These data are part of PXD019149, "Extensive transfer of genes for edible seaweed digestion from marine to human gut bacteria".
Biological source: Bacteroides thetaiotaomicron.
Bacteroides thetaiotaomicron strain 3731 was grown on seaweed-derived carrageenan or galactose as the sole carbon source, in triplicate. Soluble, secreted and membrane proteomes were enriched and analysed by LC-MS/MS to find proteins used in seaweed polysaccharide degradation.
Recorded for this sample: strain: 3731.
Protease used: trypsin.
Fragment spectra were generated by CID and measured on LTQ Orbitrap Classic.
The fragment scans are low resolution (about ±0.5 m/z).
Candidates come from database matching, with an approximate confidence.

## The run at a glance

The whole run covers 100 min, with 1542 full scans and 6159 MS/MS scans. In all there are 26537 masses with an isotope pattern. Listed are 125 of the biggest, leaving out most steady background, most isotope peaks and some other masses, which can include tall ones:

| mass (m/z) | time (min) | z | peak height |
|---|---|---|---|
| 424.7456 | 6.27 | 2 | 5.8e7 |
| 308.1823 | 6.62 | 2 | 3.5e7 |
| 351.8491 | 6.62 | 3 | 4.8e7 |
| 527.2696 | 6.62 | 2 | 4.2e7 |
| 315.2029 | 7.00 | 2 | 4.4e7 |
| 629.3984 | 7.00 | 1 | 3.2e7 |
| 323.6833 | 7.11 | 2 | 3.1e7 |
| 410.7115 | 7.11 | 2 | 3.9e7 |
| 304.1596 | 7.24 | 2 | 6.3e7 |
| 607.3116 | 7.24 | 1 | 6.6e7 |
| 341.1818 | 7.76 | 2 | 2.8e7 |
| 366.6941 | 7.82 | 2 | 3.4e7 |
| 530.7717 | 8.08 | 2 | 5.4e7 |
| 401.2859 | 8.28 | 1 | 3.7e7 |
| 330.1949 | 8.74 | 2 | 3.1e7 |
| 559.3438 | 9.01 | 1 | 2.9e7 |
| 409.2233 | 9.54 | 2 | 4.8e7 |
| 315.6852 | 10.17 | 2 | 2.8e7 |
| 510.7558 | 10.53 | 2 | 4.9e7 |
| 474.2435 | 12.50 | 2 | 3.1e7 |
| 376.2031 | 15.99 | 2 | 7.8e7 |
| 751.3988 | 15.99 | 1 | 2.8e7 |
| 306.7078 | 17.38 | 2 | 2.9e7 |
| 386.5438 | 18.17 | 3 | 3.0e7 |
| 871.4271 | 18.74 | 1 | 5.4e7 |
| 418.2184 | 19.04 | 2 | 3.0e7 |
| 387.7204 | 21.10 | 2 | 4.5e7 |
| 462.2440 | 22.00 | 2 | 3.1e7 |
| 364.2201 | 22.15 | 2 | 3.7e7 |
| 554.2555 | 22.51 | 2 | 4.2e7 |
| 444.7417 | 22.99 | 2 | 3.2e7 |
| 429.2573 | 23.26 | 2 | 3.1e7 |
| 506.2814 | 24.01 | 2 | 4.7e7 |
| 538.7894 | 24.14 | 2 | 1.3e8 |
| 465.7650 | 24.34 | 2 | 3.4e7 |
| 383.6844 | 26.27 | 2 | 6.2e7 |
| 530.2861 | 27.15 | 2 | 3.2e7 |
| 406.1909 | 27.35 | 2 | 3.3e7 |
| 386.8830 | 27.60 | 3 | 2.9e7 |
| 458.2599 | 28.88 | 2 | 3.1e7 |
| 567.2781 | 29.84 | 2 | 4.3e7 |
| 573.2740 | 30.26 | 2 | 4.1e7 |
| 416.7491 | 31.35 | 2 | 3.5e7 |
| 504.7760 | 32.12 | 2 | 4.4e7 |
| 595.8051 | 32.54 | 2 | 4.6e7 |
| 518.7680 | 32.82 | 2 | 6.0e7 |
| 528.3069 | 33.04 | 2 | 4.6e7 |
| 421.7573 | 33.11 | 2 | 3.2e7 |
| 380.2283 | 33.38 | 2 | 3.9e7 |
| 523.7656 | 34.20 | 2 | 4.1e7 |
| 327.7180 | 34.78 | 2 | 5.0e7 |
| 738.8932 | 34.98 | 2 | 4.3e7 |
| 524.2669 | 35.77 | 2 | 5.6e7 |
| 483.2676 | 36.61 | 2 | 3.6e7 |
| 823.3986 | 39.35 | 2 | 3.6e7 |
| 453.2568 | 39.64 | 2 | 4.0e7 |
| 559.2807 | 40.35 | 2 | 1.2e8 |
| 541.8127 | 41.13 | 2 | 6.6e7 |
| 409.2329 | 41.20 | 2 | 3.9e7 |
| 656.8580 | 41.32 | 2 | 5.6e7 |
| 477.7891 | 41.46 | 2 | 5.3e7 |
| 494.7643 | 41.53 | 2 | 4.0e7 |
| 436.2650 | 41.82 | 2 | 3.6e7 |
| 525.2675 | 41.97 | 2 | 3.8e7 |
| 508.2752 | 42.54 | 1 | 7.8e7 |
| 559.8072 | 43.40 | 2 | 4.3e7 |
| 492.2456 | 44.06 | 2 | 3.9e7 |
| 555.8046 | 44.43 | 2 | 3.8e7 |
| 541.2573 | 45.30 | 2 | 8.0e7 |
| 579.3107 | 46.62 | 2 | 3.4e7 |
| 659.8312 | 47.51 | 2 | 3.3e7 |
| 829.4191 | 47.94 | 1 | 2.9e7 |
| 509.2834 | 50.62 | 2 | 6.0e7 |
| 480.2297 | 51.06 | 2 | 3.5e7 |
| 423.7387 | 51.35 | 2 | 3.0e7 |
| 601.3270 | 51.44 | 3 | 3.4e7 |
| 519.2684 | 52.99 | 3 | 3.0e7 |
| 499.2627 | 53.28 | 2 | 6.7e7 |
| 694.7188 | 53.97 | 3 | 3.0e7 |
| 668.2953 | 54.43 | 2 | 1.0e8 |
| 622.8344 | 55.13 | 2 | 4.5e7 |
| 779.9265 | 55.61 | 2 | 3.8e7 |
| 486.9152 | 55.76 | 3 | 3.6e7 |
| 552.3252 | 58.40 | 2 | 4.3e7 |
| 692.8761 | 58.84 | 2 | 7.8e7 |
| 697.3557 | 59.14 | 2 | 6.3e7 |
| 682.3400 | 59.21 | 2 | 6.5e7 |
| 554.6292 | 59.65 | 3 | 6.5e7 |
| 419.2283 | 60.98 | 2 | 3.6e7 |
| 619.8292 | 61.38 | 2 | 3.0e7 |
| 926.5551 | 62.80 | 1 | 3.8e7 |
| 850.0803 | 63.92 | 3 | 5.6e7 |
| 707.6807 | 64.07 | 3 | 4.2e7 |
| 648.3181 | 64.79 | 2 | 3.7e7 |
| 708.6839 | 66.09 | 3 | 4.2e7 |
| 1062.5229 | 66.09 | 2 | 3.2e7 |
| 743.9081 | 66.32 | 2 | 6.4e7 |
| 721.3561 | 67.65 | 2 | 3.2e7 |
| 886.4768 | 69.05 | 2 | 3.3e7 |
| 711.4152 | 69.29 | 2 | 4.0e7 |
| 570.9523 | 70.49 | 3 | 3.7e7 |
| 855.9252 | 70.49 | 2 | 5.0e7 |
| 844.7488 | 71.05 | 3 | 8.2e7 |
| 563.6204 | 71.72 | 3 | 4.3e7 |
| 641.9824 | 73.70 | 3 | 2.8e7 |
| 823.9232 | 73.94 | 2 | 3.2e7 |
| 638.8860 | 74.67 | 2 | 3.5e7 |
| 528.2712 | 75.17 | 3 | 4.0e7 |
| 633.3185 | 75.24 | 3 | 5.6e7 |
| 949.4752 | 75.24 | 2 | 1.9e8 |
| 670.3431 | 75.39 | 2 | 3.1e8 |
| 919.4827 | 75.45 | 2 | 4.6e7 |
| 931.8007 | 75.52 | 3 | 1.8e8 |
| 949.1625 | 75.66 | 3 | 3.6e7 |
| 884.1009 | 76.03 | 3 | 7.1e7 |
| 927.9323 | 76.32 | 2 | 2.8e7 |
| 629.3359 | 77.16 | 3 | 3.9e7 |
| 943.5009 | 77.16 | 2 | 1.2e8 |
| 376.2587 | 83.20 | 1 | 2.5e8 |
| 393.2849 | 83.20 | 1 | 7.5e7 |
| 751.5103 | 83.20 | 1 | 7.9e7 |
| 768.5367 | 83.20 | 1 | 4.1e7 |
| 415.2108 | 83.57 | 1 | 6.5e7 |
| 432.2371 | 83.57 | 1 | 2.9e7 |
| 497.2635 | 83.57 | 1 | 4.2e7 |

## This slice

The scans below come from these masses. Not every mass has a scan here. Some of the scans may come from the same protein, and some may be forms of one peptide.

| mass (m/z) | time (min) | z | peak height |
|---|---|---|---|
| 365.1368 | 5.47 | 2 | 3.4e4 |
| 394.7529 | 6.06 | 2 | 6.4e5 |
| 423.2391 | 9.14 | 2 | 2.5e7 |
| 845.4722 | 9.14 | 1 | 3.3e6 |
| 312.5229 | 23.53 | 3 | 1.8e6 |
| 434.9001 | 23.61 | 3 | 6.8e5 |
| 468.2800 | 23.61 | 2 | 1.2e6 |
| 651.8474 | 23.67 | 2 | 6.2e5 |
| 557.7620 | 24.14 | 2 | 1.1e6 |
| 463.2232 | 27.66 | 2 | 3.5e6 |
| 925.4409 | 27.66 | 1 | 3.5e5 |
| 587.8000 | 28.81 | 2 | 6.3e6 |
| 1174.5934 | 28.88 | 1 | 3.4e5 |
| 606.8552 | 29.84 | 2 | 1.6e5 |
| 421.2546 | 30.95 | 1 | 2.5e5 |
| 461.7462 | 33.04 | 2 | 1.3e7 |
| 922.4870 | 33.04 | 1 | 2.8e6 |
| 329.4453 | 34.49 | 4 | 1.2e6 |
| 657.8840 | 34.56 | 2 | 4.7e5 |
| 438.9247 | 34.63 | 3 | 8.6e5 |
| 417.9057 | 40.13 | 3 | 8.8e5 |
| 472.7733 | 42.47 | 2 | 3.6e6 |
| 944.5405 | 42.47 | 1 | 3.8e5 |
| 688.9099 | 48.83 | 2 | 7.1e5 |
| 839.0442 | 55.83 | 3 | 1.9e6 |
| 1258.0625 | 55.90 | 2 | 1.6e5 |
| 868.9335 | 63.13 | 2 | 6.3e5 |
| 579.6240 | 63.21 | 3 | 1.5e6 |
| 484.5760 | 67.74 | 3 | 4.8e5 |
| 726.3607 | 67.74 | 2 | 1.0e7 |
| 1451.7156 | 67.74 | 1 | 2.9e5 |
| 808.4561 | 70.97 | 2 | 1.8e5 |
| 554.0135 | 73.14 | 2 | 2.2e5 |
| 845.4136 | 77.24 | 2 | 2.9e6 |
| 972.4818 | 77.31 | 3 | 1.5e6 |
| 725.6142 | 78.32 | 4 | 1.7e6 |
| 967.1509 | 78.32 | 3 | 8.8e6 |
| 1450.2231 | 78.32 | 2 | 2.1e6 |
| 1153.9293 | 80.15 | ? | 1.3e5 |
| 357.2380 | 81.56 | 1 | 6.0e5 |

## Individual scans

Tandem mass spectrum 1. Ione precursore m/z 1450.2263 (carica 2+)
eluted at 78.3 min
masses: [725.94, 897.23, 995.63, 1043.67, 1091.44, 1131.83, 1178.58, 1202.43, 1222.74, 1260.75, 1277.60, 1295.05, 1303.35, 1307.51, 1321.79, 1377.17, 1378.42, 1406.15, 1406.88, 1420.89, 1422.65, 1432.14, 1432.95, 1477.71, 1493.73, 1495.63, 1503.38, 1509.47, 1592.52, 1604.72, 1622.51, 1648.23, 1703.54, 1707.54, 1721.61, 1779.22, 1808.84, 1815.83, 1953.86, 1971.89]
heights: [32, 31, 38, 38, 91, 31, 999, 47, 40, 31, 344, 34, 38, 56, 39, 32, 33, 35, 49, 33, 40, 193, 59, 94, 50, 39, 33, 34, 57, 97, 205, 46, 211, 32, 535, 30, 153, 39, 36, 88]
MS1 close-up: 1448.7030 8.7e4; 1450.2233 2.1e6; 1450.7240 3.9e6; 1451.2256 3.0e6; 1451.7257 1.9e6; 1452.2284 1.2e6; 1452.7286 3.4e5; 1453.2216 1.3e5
Rank 1: IISLADIAMYTDDAEVPLYDVLEAMK - 0.90
From: DUF5606 domain-containing protein (BatF92_10640, A0A0P0FHM6)
Fragment annotation:
mz,ion
1178.58,y10
1277.60,y11
1406.88,y12
1477.71,y13
1808.84,y16
1971.89,y17
1091.44,b10
1307.51,b12
1422.65,b13
1493.73,b14
1622.51,b15
1721.61,b16
1260.75,y11-NH3
1953.86,y17-H2O
1604.72,b15-H2O
1703.54,b16-H2O

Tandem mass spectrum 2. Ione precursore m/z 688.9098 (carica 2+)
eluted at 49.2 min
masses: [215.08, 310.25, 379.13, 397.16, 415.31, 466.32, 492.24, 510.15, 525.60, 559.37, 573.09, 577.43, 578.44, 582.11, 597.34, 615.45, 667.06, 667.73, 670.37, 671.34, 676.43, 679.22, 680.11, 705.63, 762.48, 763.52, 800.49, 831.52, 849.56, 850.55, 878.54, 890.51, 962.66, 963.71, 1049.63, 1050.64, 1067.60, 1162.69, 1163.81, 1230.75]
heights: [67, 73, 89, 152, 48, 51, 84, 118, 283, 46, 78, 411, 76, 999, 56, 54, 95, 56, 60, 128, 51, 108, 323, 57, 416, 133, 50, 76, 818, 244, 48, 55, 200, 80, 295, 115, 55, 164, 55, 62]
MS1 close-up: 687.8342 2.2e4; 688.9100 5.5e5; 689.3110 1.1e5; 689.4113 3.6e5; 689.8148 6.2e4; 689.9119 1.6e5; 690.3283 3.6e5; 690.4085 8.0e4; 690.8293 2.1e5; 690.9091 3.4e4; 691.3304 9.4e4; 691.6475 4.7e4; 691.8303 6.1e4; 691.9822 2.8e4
Rank 1: TILSISGKPGLYK - 0.99
From: DUF5606 domain-containing protein (BatF92_10640, A0A0P0FHM6)
Fragment annotation:
mz,ion
577.43,y5
762.48,y7
849.56,y8
962.66,y9
1049.63,y10
1162.69,y11
582.11,y11++
215.08,b2
415.31,b4
615.45,b6
800.49,b8
1067.60,b11
1230.75,b12
559.37,y5-H2O
831.52,y8-H2O
397.16,b4-H2O
597.34,b6-H2O
525.60,y10++ or b11-H2O++
680.11,p-H2O++
578.44,y5 M+1
763.52,y7 M+1
850.55,y8 M+1
963.71,y9 M+1
1163.81,y11 M+1

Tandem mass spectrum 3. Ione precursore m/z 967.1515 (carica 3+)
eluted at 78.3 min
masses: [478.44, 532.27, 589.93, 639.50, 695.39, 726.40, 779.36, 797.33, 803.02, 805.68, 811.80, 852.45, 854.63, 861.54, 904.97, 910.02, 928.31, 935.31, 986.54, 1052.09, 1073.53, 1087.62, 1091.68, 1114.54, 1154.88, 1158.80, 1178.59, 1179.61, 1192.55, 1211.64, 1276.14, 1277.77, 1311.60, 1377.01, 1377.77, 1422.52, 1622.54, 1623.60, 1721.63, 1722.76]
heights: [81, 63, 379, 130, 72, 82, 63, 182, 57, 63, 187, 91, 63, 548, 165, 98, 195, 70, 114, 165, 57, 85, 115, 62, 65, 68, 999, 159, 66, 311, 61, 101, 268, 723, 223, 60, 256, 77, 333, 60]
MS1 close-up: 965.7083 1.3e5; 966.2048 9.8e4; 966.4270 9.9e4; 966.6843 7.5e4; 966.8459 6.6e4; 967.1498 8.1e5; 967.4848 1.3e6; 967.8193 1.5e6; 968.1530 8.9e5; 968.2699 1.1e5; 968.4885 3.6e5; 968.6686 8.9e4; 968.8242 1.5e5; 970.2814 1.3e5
The same neutral mass as scan 1, in a different charge state and at about the same time. Recurring here: that scan's b10, b13, b15, b16, y10 and y11.
Rank 1: IISLADIAMYTDDAEVPLYDVLEAMK - 0.90
From: DUF5606 domain-containing protein (BatF92_10640, A0A0P0FHM6)
Fragment annotation:
mz,ion
478.44,y4
1178.59,y10
589.93,y10++
1277.77,y11
639.50,y11++
854.63,y15++
904.97,y16++
986.54,y17++
1052.09,y18++
1087.62,y19++
726.40,b7
928.31,b9
1091.68,b10
1192.55,b11
1422.52,b13
1622.54,b15
811.80,b15++
1721.63,b16
861.54,b16++
910.02,b17++
1154.88,b21++
1211.64,b22++
1276.14,b23++
1311.60,b24++
1377.01,b25++
779.36,b8-H2O
1073.53,b10-H2O
803.02,b15-H2O++
852.45,b16-H2O++
797.33,b8 or y14++
1179.61,y10 M+1
1623.60,b15 M+1
1722.76,b16 M+1

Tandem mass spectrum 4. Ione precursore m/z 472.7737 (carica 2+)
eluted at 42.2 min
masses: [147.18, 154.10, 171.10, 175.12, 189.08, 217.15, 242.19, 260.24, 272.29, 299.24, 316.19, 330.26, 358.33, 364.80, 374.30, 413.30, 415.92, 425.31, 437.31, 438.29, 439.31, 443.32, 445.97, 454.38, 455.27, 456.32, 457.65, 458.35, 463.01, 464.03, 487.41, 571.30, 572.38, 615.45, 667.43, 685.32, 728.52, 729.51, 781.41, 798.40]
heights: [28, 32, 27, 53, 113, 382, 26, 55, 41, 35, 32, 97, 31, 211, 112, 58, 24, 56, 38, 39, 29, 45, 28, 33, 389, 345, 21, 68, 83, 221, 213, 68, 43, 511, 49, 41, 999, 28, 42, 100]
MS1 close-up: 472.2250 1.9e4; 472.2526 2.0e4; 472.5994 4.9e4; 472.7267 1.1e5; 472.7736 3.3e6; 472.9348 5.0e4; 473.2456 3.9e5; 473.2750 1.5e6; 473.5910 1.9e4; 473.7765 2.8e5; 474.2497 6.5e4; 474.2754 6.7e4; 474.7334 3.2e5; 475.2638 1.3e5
Rank 1: SEIQLNIK - 0.99
From: Small ribosomal subunit protein uS13 (rpsM, Q8A499)
Fragment annotation:
mz,ion
147.18,y1
260.24,y2
374.30,y3
487.41,y4
615.45,y5
728.52,y6
364.80,y6++
217.15,b2
330.26,b3
458.35,b4
571.30,b5
685.32,b6
798.40,b7
242.19,y2-H2O
667.43,b6-H2O
781.41,b7-NH3
189.08,a2
464.03,p-H2O++
729.51,y6 M+1

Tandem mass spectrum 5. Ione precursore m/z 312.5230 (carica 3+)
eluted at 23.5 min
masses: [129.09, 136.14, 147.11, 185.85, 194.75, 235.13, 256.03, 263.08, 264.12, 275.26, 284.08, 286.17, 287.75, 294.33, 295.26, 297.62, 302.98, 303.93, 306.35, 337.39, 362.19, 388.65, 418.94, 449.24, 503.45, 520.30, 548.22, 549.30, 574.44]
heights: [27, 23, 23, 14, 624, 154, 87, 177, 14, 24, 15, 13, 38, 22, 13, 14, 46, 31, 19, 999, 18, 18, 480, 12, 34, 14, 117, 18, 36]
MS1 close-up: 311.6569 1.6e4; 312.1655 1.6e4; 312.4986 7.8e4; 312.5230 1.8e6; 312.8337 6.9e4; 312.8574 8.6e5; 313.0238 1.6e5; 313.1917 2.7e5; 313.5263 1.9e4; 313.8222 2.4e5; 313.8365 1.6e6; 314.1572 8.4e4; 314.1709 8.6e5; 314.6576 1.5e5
Rank 1: VYVADIKK - 0.99
From: DUF5606 domain-containing protein (BatF92_10640, A0A0P0FHM6)
Fragment annotation:
mz,ion
147.11,y1
275.26,y2
194.75,y3++
503.45,y4
574.44,y5
287.75,y5++
337.39,y6++
418.94,y7++
263.08,b2
548.22,b5
129.09,y1-H2O
235.13,a2
136.14,Y immonium
549.30,b5 M+1

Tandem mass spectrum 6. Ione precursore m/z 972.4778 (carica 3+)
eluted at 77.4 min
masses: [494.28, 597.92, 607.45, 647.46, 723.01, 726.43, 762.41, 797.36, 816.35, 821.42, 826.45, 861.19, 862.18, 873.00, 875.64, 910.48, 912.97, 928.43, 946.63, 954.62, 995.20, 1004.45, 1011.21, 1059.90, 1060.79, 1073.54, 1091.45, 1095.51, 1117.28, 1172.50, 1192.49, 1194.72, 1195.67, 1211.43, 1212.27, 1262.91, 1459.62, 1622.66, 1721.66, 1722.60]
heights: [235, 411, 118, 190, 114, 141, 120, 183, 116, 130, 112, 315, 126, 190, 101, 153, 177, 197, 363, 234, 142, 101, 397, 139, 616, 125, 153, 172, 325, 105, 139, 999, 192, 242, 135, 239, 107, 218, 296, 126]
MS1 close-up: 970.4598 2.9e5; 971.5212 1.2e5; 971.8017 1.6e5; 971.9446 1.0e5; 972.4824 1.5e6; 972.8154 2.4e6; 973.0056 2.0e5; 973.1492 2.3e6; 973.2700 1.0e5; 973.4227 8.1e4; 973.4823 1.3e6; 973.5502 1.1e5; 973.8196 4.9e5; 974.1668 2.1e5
Compared with scan 1, the neutral mass is about 15.97 Da heavier. Recurring here: scan 1's b10, b15 and b16. Moved by the same mass: that scan's y10 to 1194.72.
Rank 1: IISLADIAMYTDDAEVPLYDVLEAM(+15.99)K - 0.90
From: DUF5606 domain-containing protein (BatF92_10640, A0A0P0FHM6)
Fragment annotation:
mz,ion
494.28,y4
821.42,y7
1194.72,y10
597.92,y10++
647.46,y11++
912.97,y16++
1059.90,y18++
1095.51,y19++
726.43,b7
797.36,b8
928.43,b9
1091.45,b10
1192.49,b11
1622.66,b15
1721.66,b16
861.19,b16++
1211.43,b22++
1073.54,b10-H2O
1195.67,y10 M+1
1722.60,b16 M+1

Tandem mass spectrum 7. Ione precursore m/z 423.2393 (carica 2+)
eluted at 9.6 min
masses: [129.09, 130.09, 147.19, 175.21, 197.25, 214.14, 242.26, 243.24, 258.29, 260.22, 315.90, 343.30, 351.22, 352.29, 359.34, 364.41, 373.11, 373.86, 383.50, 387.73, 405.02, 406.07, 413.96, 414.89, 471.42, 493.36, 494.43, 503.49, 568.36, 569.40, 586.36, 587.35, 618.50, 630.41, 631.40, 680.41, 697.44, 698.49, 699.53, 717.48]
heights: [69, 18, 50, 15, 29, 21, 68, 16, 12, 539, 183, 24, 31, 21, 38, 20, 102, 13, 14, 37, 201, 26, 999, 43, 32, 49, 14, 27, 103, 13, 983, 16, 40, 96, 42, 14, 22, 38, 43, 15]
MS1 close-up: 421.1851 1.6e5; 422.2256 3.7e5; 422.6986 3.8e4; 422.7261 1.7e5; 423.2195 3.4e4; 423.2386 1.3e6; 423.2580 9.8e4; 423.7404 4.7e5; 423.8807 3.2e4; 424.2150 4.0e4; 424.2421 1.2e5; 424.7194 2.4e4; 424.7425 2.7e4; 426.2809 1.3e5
Rank 1: AGVDKDLK - 0.99
From: Small ribosomal subunit protein uS13 (rpsM, Q8A499)
Fragment annotation:
mz,ion
147.19,y1
260.22,y2
503.49,y4
618.50,y5
359.34,y6++
129.09,b2
343.30,b4
471.42,b5
586.36,b6
242.26,y2-H2O
568.36,b6-H2O
413.96,p-H2O++
587.35,b6 M+1

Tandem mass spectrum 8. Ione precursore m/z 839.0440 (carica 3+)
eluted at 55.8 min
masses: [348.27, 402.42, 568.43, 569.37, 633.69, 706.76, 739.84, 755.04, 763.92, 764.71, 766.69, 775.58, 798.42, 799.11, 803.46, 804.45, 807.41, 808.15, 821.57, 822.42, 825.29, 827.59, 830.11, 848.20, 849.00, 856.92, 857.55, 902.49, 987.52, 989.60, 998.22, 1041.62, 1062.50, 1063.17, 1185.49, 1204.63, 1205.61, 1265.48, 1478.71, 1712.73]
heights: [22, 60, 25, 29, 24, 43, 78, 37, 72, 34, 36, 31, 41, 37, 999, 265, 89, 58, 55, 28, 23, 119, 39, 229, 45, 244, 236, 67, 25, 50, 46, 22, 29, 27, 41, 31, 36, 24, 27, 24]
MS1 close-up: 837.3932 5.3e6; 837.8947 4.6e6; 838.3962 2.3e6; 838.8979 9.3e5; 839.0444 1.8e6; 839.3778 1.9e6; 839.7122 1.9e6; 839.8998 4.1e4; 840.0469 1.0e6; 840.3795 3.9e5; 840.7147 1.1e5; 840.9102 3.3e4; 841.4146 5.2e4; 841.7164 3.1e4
Rank 1: ATAYHNLSEYDFNSVPNAENMK - 0.90
From: 6,7-dimethyl-8-ribityllumazine synthase (ribH, A0A0P0EY33)
Fragment annotation:
mz,ion
803.46,y7
402.42,y7++
902.49,y8
989.60,y9
987.52,b9
1265.48,b11
633.69,b11++
706.76,b12++
763.92,b13++
807.41,b14++
1712.73,b15
856.92,b15++
998.22,b18++
1062.50,b19++
755.04,b13-H2O++
798.42,b14-H2O++
848.20,b15-H2O++
804.45,y7 M+1

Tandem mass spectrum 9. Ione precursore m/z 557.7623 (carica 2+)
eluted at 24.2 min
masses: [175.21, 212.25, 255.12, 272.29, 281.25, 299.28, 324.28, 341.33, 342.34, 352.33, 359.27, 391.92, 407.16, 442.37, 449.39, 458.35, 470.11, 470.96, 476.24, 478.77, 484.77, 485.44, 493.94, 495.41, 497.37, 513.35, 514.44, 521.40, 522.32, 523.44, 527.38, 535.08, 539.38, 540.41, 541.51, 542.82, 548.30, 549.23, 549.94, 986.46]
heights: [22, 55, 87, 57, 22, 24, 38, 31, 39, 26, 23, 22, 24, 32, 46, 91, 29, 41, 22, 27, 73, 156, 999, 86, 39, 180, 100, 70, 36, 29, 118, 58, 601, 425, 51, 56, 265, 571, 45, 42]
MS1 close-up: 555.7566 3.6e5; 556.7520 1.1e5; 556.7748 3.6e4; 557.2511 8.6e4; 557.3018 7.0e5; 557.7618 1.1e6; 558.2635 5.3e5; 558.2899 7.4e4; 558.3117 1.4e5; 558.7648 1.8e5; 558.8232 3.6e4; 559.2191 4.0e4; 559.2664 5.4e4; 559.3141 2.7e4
Rank 1: unidentified

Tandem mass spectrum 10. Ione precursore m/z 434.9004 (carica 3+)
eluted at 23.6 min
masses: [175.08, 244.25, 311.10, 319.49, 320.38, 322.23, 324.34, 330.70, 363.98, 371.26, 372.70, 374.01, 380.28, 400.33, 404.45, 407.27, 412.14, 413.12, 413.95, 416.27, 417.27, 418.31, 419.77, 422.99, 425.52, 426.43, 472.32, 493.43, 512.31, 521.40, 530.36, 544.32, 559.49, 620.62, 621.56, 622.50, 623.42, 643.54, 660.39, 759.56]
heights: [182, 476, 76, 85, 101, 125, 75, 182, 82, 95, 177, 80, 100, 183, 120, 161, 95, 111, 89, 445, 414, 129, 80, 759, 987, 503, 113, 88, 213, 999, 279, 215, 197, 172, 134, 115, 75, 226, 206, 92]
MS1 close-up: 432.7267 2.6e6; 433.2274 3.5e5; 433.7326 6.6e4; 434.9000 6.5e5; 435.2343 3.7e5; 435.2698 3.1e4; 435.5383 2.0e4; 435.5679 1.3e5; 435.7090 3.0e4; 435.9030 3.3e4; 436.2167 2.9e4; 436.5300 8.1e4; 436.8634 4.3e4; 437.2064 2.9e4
Rank 1: KENTAVTSIDPK - 0.90
From: DUF5606 domain-containing protein (BatF92_10640, A0A0P0FHM6)
Fragment annotation:
mz,ion
244.25,y2
472.32,y4
559.49,y5
660.39,y6
330.70,y6++
759.56,y7
380.28,y7++
544.32,b5
643.54,b6
372.70,b7++
530.36,b10++
363.98,b7-H2O++
521.40,b10-H2O++

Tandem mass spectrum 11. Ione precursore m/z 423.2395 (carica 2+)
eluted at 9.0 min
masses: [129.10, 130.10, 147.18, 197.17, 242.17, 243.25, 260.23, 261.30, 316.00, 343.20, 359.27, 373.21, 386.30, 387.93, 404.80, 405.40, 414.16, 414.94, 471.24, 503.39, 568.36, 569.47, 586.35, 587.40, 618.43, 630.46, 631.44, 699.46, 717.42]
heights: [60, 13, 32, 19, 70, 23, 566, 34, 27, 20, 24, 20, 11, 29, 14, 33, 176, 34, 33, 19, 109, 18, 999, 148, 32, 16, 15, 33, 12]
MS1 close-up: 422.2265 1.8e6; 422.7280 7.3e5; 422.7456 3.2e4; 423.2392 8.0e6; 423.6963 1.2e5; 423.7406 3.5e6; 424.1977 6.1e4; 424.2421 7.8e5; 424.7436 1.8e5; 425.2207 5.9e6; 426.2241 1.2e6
Same precursor as scan 7. Recurring here: scan 7's b2, b4, b5, b6, y1, y2, y5 and y6++.
Rank 1: AGVDKDLK - 0.99
From: Small ribosomal subunit protein uS13 (rpsM, Q8A499)
Fragment annotation:
mz,ion
147.18,y1
260.23,y2
618.43,y5
359.27,y6++
387.93,y7++
129.10,b2
343.20,b4
471.24,b5
586.35,b6
242.17,y2-H2O
568.36,b6-H2O
414.16,p-H2O++
569.47,b6-H2O M+1
587.40,b6 M+1

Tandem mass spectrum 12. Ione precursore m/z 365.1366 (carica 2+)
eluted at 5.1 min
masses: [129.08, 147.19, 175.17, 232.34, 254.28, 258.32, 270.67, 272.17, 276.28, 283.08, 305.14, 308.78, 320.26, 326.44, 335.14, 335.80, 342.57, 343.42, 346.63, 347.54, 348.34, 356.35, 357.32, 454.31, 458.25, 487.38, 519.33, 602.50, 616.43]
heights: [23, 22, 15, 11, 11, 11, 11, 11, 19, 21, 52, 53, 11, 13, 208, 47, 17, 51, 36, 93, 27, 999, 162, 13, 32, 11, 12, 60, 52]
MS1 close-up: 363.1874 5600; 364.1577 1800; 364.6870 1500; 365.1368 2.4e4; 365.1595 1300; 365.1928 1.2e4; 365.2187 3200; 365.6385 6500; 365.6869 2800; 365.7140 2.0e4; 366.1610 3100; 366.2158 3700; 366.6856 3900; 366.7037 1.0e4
Rank 1: no peptide assigned

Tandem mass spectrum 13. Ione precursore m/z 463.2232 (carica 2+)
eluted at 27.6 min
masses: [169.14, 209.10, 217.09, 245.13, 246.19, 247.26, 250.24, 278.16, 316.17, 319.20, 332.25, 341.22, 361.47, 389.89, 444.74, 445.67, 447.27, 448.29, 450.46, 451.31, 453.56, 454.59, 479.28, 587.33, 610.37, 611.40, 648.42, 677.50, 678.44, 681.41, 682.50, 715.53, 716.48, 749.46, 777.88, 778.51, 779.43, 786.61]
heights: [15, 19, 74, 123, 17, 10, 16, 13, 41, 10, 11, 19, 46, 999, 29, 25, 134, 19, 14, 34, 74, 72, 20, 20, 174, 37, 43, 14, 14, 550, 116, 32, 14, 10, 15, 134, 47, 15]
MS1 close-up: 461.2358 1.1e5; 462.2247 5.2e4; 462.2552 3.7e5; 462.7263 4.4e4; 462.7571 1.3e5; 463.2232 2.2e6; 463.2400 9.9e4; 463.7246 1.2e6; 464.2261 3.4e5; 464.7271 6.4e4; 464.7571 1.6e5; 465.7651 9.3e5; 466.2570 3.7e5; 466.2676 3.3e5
Rank 1: FPAYGNEK - 0.99
From: DUF5606 domain-containing protein (BatF92_10640, A0A0P0FHM6)
Fragment annotation:
mz,ion
447.27,y4
610.37,y5
681.41,y6
778.51,y7
389.89,y7++
245.13,b2
316.17,b3
479.28,b4
779.43,b7
217.09,a2
451.31,a4
448.29,y4 M+1
611.40,y5 M+1
682.50,y6 M+1

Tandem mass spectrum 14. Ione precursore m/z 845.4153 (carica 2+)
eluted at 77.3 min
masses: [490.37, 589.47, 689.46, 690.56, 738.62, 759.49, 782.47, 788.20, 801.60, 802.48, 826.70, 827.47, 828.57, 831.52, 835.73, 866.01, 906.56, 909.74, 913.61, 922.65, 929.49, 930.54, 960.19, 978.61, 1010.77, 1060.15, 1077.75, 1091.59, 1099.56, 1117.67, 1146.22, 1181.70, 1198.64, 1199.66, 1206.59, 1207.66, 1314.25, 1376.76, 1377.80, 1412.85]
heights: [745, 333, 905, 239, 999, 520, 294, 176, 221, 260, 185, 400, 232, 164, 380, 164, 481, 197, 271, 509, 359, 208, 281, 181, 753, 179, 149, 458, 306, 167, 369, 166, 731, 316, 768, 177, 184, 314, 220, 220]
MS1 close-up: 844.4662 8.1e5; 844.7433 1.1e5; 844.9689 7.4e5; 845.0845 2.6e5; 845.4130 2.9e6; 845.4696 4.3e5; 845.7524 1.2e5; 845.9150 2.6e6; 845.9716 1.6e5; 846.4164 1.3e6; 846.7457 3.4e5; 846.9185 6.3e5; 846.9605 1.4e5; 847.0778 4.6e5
Rank 1: no reliable match

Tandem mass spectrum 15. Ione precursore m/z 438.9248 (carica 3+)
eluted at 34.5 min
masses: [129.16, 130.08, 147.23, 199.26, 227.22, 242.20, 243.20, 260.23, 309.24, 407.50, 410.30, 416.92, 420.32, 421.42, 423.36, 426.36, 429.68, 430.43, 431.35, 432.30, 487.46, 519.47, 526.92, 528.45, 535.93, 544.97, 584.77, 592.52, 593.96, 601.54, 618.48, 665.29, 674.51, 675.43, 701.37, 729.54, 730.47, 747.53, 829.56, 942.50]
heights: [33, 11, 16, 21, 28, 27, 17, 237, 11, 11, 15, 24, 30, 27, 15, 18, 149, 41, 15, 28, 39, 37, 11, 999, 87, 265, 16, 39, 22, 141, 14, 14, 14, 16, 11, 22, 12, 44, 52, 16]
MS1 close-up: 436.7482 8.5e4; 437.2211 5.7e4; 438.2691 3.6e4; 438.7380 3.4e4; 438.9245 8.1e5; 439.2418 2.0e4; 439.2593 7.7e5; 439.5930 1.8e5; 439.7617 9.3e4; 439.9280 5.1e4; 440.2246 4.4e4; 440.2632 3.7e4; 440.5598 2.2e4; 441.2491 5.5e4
Rank 1: ILDKAGVDKDLK - 0.99
From: Small ribosomal subunit protein uS13 (rpsM, Q8A499)
Fragment annotation:
mz,ion
260.23,y2
487.46,y9++
544.97,y10++
601.54,y11++
227.22,b2
528.45,b10++
129.16,y1-H2O
242.20,y2-H2O
535.93,y10-H2O++
592.52,y11-H2O++
519.47,b10-H2O++
199.26,a2

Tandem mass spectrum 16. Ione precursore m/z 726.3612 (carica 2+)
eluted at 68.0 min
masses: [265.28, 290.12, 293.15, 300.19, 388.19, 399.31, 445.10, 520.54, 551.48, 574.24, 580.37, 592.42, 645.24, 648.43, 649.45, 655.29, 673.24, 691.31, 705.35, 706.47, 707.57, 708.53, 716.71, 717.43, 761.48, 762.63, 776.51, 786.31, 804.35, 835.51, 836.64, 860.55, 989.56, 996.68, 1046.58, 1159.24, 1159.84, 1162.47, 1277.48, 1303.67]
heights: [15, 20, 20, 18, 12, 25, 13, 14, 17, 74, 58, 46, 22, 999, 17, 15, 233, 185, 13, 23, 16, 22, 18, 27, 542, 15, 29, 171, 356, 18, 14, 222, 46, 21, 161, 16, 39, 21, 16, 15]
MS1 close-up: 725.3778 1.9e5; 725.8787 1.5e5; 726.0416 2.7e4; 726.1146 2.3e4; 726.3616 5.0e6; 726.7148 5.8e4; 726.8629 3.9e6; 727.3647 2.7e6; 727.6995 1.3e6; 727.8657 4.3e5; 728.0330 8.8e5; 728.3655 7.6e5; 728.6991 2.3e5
Rank 1: EYLGEVLPNFDR - 0.99
From: DUF5606 domain-containing protein (BatF92_10640, A0A0P0FHM6)
Fragment annotation:
mz,ion
290.12,y2
648.43,y5
761.48,y6
860.55,y7
989.56,y8
1046.58,y9
1159.84,y10
580.37,y10++
293.15,b2
592.42,b5
691.31,b6
804.35,b7
1162.47,b10
574.24,b5-H2O
673.24,b6-H2O
786.31,b7-H2O
776.51,a7
717.43,p-H2O++
649.45,y5 M+1
762.63,y6 M+1

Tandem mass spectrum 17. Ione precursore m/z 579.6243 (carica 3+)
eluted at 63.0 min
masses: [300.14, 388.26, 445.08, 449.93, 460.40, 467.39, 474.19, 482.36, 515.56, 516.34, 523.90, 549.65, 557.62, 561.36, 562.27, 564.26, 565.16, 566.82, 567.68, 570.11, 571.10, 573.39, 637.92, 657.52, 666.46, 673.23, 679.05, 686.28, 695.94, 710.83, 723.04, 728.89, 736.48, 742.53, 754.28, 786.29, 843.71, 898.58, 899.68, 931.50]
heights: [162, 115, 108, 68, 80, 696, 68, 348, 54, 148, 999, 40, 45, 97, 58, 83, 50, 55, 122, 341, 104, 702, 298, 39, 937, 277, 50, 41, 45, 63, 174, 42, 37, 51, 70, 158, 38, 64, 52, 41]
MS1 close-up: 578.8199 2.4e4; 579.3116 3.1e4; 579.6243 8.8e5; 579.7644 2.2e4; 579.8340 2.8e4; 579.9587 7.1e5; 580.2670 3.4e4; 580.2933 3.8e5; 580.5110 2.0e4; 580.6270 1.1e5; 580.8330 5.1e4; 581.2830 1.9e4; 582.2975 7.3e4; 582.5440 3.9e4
Rank 1: EYLGEVLPNFDRER - 0.99
From: DUF5606 domain-containing protein (BatF92_10640, A0A0P0FHM6)
Fragment annotation:
mz,ion
460.40,y3
467.39,y7++
523.90,y8++
573.39,y9++
637.92,y10++
666.46,y11++
723.04,y12++
482.36,y12+++
388.26,b3-H2O
673.23,b6-H2O
564.26,a5 or y9-H2O++

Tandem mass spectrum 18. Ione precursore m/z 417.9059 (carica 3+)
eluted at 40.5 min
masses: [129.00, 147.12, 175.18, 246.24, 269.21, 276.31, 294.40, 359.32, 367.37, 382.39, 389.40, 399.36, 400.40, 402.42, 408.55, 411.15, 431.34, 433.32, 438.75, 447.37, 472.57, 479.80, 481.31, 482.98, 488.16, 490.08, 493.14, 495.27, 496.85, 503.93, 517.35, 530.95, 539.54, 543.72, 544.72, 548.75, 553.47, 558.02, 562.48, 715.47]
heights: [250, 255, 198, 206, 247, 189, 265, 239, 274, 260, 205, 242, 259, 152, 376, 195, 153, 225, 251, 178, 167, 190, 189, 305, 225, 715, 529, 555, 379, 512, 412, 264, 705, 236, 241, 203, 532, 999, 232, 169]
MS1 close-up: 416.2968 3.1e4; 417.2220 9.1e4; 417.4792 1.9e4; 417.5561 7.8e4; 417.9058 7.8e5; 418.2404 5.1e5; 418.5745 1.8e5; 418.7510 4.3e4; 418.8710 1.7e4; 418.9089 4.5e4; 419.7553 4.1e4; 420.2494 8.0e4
Rank 1: HGVKDENILVK - 0.99
From: 6,7-dimethyl-8-ribityllumazine synthase (ribH, A0A0P0EY33)
Fragment annotation:
mz,ion
147.12,y1
246.24,y2
359.32,y3
472.57,y4
715.47,y6
479.80,y8++
558.02,y10++
269.21,b5++
447.37,b8++
503.93,b9++
553.47,b10++

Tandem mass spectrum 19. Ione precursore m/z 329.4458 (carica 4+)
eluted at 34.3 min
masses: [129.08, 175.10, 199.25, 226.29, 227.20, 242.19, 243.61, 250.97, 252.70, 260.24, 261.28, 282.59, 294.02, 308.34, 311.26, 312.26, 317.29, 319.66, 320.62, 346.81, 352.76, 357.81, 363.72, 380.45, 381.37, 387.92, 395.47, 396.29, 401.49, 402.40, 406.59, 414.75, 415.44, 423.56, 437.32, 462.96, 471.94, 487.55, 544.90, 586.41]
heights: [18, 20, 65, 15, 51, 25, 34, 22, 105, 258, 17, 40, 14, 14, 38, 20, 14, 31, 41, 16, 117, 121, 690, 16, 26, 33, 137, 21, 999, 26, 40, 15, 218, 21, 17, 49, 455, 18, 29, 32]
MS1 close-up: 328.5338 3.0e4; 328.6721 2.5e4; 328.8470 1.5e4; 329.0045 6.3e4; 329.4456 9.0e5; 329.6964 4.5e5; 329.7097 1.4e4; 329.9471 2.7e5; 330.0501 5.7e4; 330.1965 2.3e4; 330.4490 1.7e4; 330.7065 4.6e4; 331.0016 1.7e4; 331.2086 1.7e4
Same neutral mass as scan 15, in a different charge state and at about the same time. Recurring here: scan 15's b2, y2 and y10++.
Rank 1: ILDKAGVDKDLK - 0.99
From: Small ribosomal subunit protein uS13 (rpsM, Q8A499)
Fragment annotation:
mz,ion
260.24,y2
387.92,y7++
544.90,y10++
363.72,y10+++
401.49,y11+++
227.20,b2
352.76,b10+++
242.19,y2-H2O
357.81,y10-H2O+++
395.47,y11-H2O+++
199.25,a2

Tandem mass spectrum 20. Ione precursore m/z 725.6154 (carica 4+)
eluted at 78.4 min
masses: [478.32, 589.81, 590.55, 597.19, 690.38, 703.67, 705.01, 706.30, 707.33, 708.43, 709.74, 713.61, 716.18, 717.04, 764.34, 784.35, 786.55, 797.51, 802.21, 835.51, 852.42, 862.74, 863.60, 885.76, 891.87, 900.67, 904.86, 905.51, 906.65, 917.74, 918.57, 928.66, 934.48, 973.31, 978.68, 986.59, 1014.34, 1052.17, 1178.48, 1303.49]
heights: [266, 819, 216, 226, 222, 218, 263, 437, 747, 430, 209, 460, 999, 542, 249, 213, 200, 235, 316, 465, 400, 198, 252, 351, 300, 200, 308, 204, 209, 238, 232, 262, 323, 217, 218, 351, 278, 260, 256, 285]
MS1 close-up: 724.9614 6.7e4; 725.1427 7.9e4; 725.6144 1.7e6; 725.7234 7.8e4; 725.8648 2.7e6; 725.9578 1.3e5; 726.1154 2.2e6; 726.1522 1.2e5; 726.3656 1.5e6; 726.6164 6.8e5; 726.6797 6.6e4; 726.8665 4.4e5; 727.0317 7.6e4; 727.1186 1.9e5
The same neutral mass as scan 3, in a different charge state and at about the same time. The peaks in common include that scan's b9, y4, y10, y10++, y16++, y17++ and y18++.
Rank 1: IISLADIAMYTDDAEVPLYDVLEAMK - 0.90
From: DUF5606 domain-containing protein (BatF92_10640, A0A0P0FHM6)
Fragment annotation:
mz,ion
478.32,y4
690.38,y6
1178.48,y10
589.81,y10++
904.86,y16++
986.59,y17++
1052.17,y18++
797.51,b8
928.66,b9
852.42,b16-H2O++

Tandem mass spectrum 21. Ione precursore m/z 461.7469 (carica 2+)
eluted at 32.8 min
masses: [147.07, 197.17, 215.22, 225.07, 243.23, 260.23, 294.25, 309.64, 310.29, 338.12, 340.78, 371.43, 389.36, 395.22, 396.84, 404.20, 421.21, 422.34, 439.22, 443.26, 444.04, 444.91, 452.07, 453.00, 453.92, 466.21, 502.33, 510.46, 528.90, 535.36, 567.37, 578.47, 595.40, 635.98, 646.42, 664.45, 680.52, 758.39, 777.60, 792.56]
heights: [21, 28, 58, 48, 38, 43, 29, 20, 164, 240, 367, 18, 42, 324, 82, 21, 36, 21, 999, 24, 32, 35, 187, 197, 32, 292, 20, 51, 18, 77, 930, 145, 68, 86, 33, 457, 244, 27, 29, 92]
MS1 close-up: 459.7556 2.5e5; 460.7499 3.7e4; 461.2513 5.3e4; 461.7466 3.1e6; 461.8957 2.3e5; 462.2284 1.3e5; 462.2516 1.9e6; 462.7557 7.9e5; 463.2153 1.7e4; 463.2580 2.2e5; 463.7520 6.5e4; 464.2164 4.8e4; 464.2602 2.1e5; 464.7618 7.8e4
Rank 1: EIIGAEYK - 0.99
From: Small ribosomal subunit protein uS13 (rpsM, Q8A499)
Fragment annotation:
mz,ion
147.07,y1
310.29,y2
439.22,y3
510.46,y4
567.37,y5
680.52,y6
340.78,y6++
243.23,b2
421.21,y3-H2O
225.07,b2-H2O
466.21,b5-H2O
595.40,b6-H2O
758.39,b7-H2O
215.22,a2
453.00,p-H2O++

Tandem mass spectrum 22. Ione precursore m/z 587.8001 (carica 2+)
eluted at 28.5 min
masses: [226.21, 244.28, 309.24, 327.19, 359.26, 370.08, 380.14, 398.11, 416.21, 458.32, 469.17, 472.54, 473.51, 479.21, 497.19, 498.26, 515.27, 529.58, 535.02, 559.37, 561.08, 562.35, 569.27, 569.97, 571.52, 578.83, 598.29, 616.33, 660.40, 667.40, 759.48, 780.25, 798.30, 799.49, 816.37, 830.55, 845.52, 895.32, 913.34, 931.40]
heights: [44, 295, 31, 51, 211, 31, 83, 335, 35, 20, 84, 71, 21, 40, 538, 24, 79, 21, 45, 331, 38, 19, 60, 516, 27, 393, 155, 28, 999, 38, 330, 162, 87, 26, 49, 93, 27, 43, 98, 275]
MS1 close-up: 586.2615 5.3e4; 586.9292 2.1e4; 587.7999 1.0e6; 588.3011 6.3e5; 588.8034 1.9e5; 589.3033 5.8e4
Against scan 10, the neutral mass is about 128.09 Da lighter. The peaks in common include that scan's y5, y6, y7 and y7++. Shifted by that mass: that scan's b5 to 416.21 (b4 here), b6 to 515.27 (b5 here).
Rank 1: ENTAVTSIDPK - 0.99
From: DUF5606 domain-containing protein (BatF92_10640, A0A0P0FHM6)
Fragment annotation:
mz,ion
359.26,y3
559.37,y5
660.40,y6
759.48,y7
380.14,y7++
830.55,y8
416.21,b4
515.27,b5
616.33,b6
816.37,b8
931.40,b9
327.19,b3-H2O
497.19,b5-H2O
598.29,b6-H2O
798.30,b8-H2O
913.34,b9-H2O
244.28,y2 or b2
578.83,p-H2O++

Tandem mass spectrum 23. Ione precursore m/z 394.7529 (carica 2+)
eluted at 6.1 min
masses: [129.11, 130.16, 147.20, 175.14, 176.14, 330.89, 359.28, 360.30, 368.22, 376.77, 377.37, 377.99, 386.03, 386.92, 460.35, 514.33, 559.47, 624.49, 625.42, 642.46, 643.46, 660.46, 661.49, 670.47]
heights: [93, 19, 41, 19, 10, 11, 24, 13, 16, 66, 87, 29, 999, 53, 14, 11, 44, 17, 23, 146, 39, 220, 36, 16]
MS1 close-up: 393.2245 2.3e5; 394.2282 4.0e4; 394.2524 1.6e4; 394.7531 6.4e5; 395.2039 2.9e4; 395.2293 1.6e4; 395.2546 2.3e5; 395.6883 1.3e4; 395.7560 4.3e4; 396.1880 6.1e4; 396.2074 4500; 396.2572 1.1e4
Rank 1: unknown

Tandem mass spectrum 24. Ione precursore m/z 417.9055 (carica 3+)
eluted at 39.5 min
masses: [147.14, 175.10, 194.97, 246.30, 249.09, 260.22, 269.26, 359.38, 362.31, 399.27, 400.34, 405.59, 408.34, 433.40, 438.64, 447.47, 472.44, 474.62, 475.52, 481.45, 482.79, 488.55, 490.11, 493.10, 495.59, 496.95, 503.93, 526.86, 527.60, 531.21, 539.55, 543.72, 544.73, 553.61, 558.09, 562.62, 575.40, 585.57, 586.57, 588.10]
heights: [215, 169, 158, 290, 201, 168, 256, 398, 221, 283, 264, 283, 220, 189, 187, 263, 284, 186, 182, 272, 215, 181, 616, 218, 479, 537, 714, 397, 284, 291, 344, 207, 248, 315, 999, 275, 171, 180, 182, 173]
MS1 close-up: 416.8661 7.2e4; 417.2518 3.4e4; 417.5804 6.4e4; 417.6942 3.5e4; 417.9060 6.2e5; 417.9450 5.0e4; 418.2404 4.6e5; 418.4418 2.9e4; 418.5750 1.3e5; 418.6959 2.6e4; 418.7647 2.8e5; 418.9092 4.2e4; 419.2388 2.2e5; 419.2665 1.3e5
Same precursor as scan 18. Recurring here: that scan's b8++, b9++, b10++, y1, y2, y3, y4 and y10++.
Rank 1: HGVKDENILVK - 0.99
From: 6,7-dimethyl-8-ribityllumazine synthase (ribH, A0A0P0EY33)
Fragment annotation:
mz,ion
147.14,y1
246.30,y2
359.38,y3
472.44,y4
586.57,y5
558.09,y10++
269.26,b5++
447.47,b8++
503.93,b9++
553.61,b10++

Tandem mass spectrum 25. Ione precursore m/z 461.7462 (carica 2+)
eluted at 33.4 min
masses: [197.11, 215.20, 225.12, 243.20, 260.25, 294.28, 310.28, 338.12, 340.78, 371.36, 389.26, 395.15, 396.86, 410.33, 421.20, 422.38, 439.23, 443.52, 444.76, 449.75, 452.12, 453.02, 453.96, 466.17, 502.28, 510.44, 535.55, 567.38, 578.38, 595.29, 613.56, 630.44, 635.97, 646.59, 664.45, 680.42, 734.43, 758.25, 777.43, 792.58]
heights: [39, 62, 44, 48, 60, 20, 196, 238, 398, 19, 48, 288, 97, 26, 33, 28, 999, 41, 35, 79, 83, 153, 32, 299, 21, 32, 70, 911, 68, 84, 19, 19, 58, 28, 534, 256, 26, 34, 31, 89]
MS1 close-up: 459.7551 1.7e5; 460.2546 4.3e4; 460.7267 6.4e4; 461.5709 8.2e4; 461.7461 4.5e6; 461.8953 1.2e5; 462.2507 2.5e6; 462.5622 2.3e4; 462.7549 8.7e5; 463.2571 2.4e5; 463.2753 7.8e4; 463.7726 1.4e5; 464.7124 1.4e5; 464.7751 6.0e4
Same precursor as scan 21. Shared peaks include that scan's b2, y2, y3, y4, y5, y6 and y6++.
Rank 1: EIIGAEYK - 0.99
From: Small ribosomal subunit protein uS13 (rpsM, Q8A499)
Fragment annotation:
mz,ion
310.28,y2
439.23,y3
510.44,y4
567.38,y5
680.42,y6
340.78,y6++
243.20,b2
421.20,y3-H2O
225.12,b2-H2O
338.12,b3-H2O
395.15,b4-H2O
466.17,b5-H2O
595.29,b6-H2O
215.20,a2
453.02,p-H2O++

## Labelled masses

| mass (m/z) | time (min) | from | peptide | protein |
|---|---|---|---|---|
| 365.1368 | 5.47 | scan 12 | unknown | - |
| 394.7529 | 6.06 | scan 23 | unknown | - |
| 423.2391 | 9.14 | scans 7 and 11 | AGVDKDLK | rpsM |
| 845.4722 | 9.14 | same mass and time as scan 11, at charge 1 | AGVDKDLK | rpsM |
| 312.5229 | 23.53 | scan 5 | VYVADIKK | DUF5606 domain-containing protein (A0A0P0FHM6) |
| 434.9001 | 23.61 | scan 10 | KENTAVTSIDPK | DUF5606 domain-containing protein (A0A0P0FHM6) |
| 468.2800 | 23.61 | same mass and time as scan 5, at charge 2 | VYVADIKK | DUF5606 domain-containing protein (A0A0P0FHM6) |
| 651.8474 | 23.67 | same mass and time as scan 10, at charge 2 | KENTAVTSIDPK | DUF5606 domain-containing protein (A0A0P0FHM6) |
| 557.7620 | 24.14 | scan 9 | unknown | - |
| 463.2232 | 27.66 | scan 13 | FPAYGNEK | DUF5606 domain-containing protein (A0A0P0FHM6) |
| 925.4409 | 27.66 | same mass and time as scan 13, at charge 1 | FPAYGNEK | DUF5606 domain-containing protein (A0A0P0FHM6) |
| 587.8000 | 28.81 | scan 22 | ENTAVTSIDPK | DUF5606 domain-containing protein (A0A0P0FHM6) |
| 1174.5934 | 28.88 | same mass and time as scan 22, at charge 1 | ENTAVTSIDPK | DUF5606 domain-containing protein (A0A0P0FHM6) |
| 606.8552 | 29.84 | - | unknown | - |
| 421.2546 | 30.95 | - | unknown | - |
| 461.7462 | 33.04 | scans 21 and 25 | EIIGAEYK | rpsM |
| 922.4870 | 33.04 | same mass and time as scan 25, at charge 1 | EIIGAEYK | rpsM |
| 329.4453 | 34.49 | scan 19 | ILDKAGVDKDLK | rpsM |
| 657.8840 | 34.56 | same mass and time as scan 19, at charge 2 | ILDKAGVDKDLK | rpsM |
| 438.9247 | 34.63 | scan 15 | ILDKAGVDKDLK | rpsM |
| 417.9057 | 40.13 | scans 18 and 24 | HGVKDENILVK | ribH |
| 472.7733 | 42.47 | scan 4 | SEIQLNIK | rpsM |
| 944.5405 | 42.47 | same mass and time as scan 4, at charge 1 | SEIQLNIK | rpsM |
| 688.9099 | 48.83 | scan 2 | TILSISGKPGLYK | DUF5606 domain-containing protein (A0A0P0FHM6) |
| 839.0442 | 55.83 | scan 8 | ATAYHNLSEYDFNSVPNAENMK | ribH |
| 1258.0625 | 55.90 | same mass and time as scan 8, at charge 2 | ATAYHNLSEYDFNSVPNAENMK | ribH |
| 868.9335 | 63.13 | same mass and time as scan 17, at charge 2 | EYLGEVLPNFDRER | DUF5606 domain-containing protein (A0A0P0FHM6) |
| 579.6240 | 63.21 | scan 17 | EYLGEVLPNFDRER | DUF5606 domain-containing protein (A0A0P0FHM6) |
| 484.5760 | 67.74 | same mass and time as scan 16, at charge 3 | EYLGEVLPNFDR | DUF5606 domain-containing protein (A0A0P0FHM6) |
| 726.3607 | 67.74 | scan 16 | EYLGEVLPNFDR | DUF5606 domain-containing protein (A0A0P0FHM6) |
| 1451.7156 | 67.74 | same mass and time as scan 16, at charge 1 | EYLGEVLPNFDR | DUF5606 domain-containing protein (A0A0P0FHM6) |
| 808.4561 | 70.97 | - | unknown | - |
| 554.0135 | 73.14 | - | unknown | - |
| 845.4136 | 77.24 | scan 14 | unknown | - |
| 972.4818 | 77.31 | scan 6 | IISLADIAMYTDDAEVPLYDVLEAM(+15.99)K | DUF5606 domain-containing protein (A0A0P0FHM6) |
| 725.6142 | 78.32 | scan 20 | IISLADIAMYTDDAEVPLYDVLEAMK | DUF5606 domain-containing protein (A0A0P0FHM6) |
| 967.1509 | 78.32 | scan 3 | IISLADIAMYTDDAEVPLYDVLEAMK | DUF5606 domain-containing protein (A0A0P0FHM6) |
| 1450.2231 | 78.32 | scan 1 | IISLADIAMYTDDAEVPLYDVLEAMK | DUF5606 domain-containing protein (A0A0P0FHM6) |
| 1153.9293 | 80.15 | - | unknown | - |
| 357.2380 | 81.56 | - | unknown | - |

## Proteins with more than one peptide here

- Scans 1, 2, 3, 5, 6, 10, 13, 16, 17, 20 and 22: 8 peptides of DUF5606 domain-containing protein (BatF92_10640, A0A0P0FHM6). These scans cover residues 4-16, 37-70, 72-83 and 92-113 of its 144 residues.
- Scans 4, 7, 11, 15, 19, 21 and 25: 4 peptides of Small ribosomal subunit protein uS13 (rpsM, Q8A499). These scans cover residues 34-45, 59-66 and 73-80 of its 126 residues.
- Scans 8, 18 and 24: 2 peptides of 6,7-dimethyl-8-ribityllumazine synthase (ribH, A0A0P0EY33). These scans cover residues 2-23 and 50-60 of its 164 residues.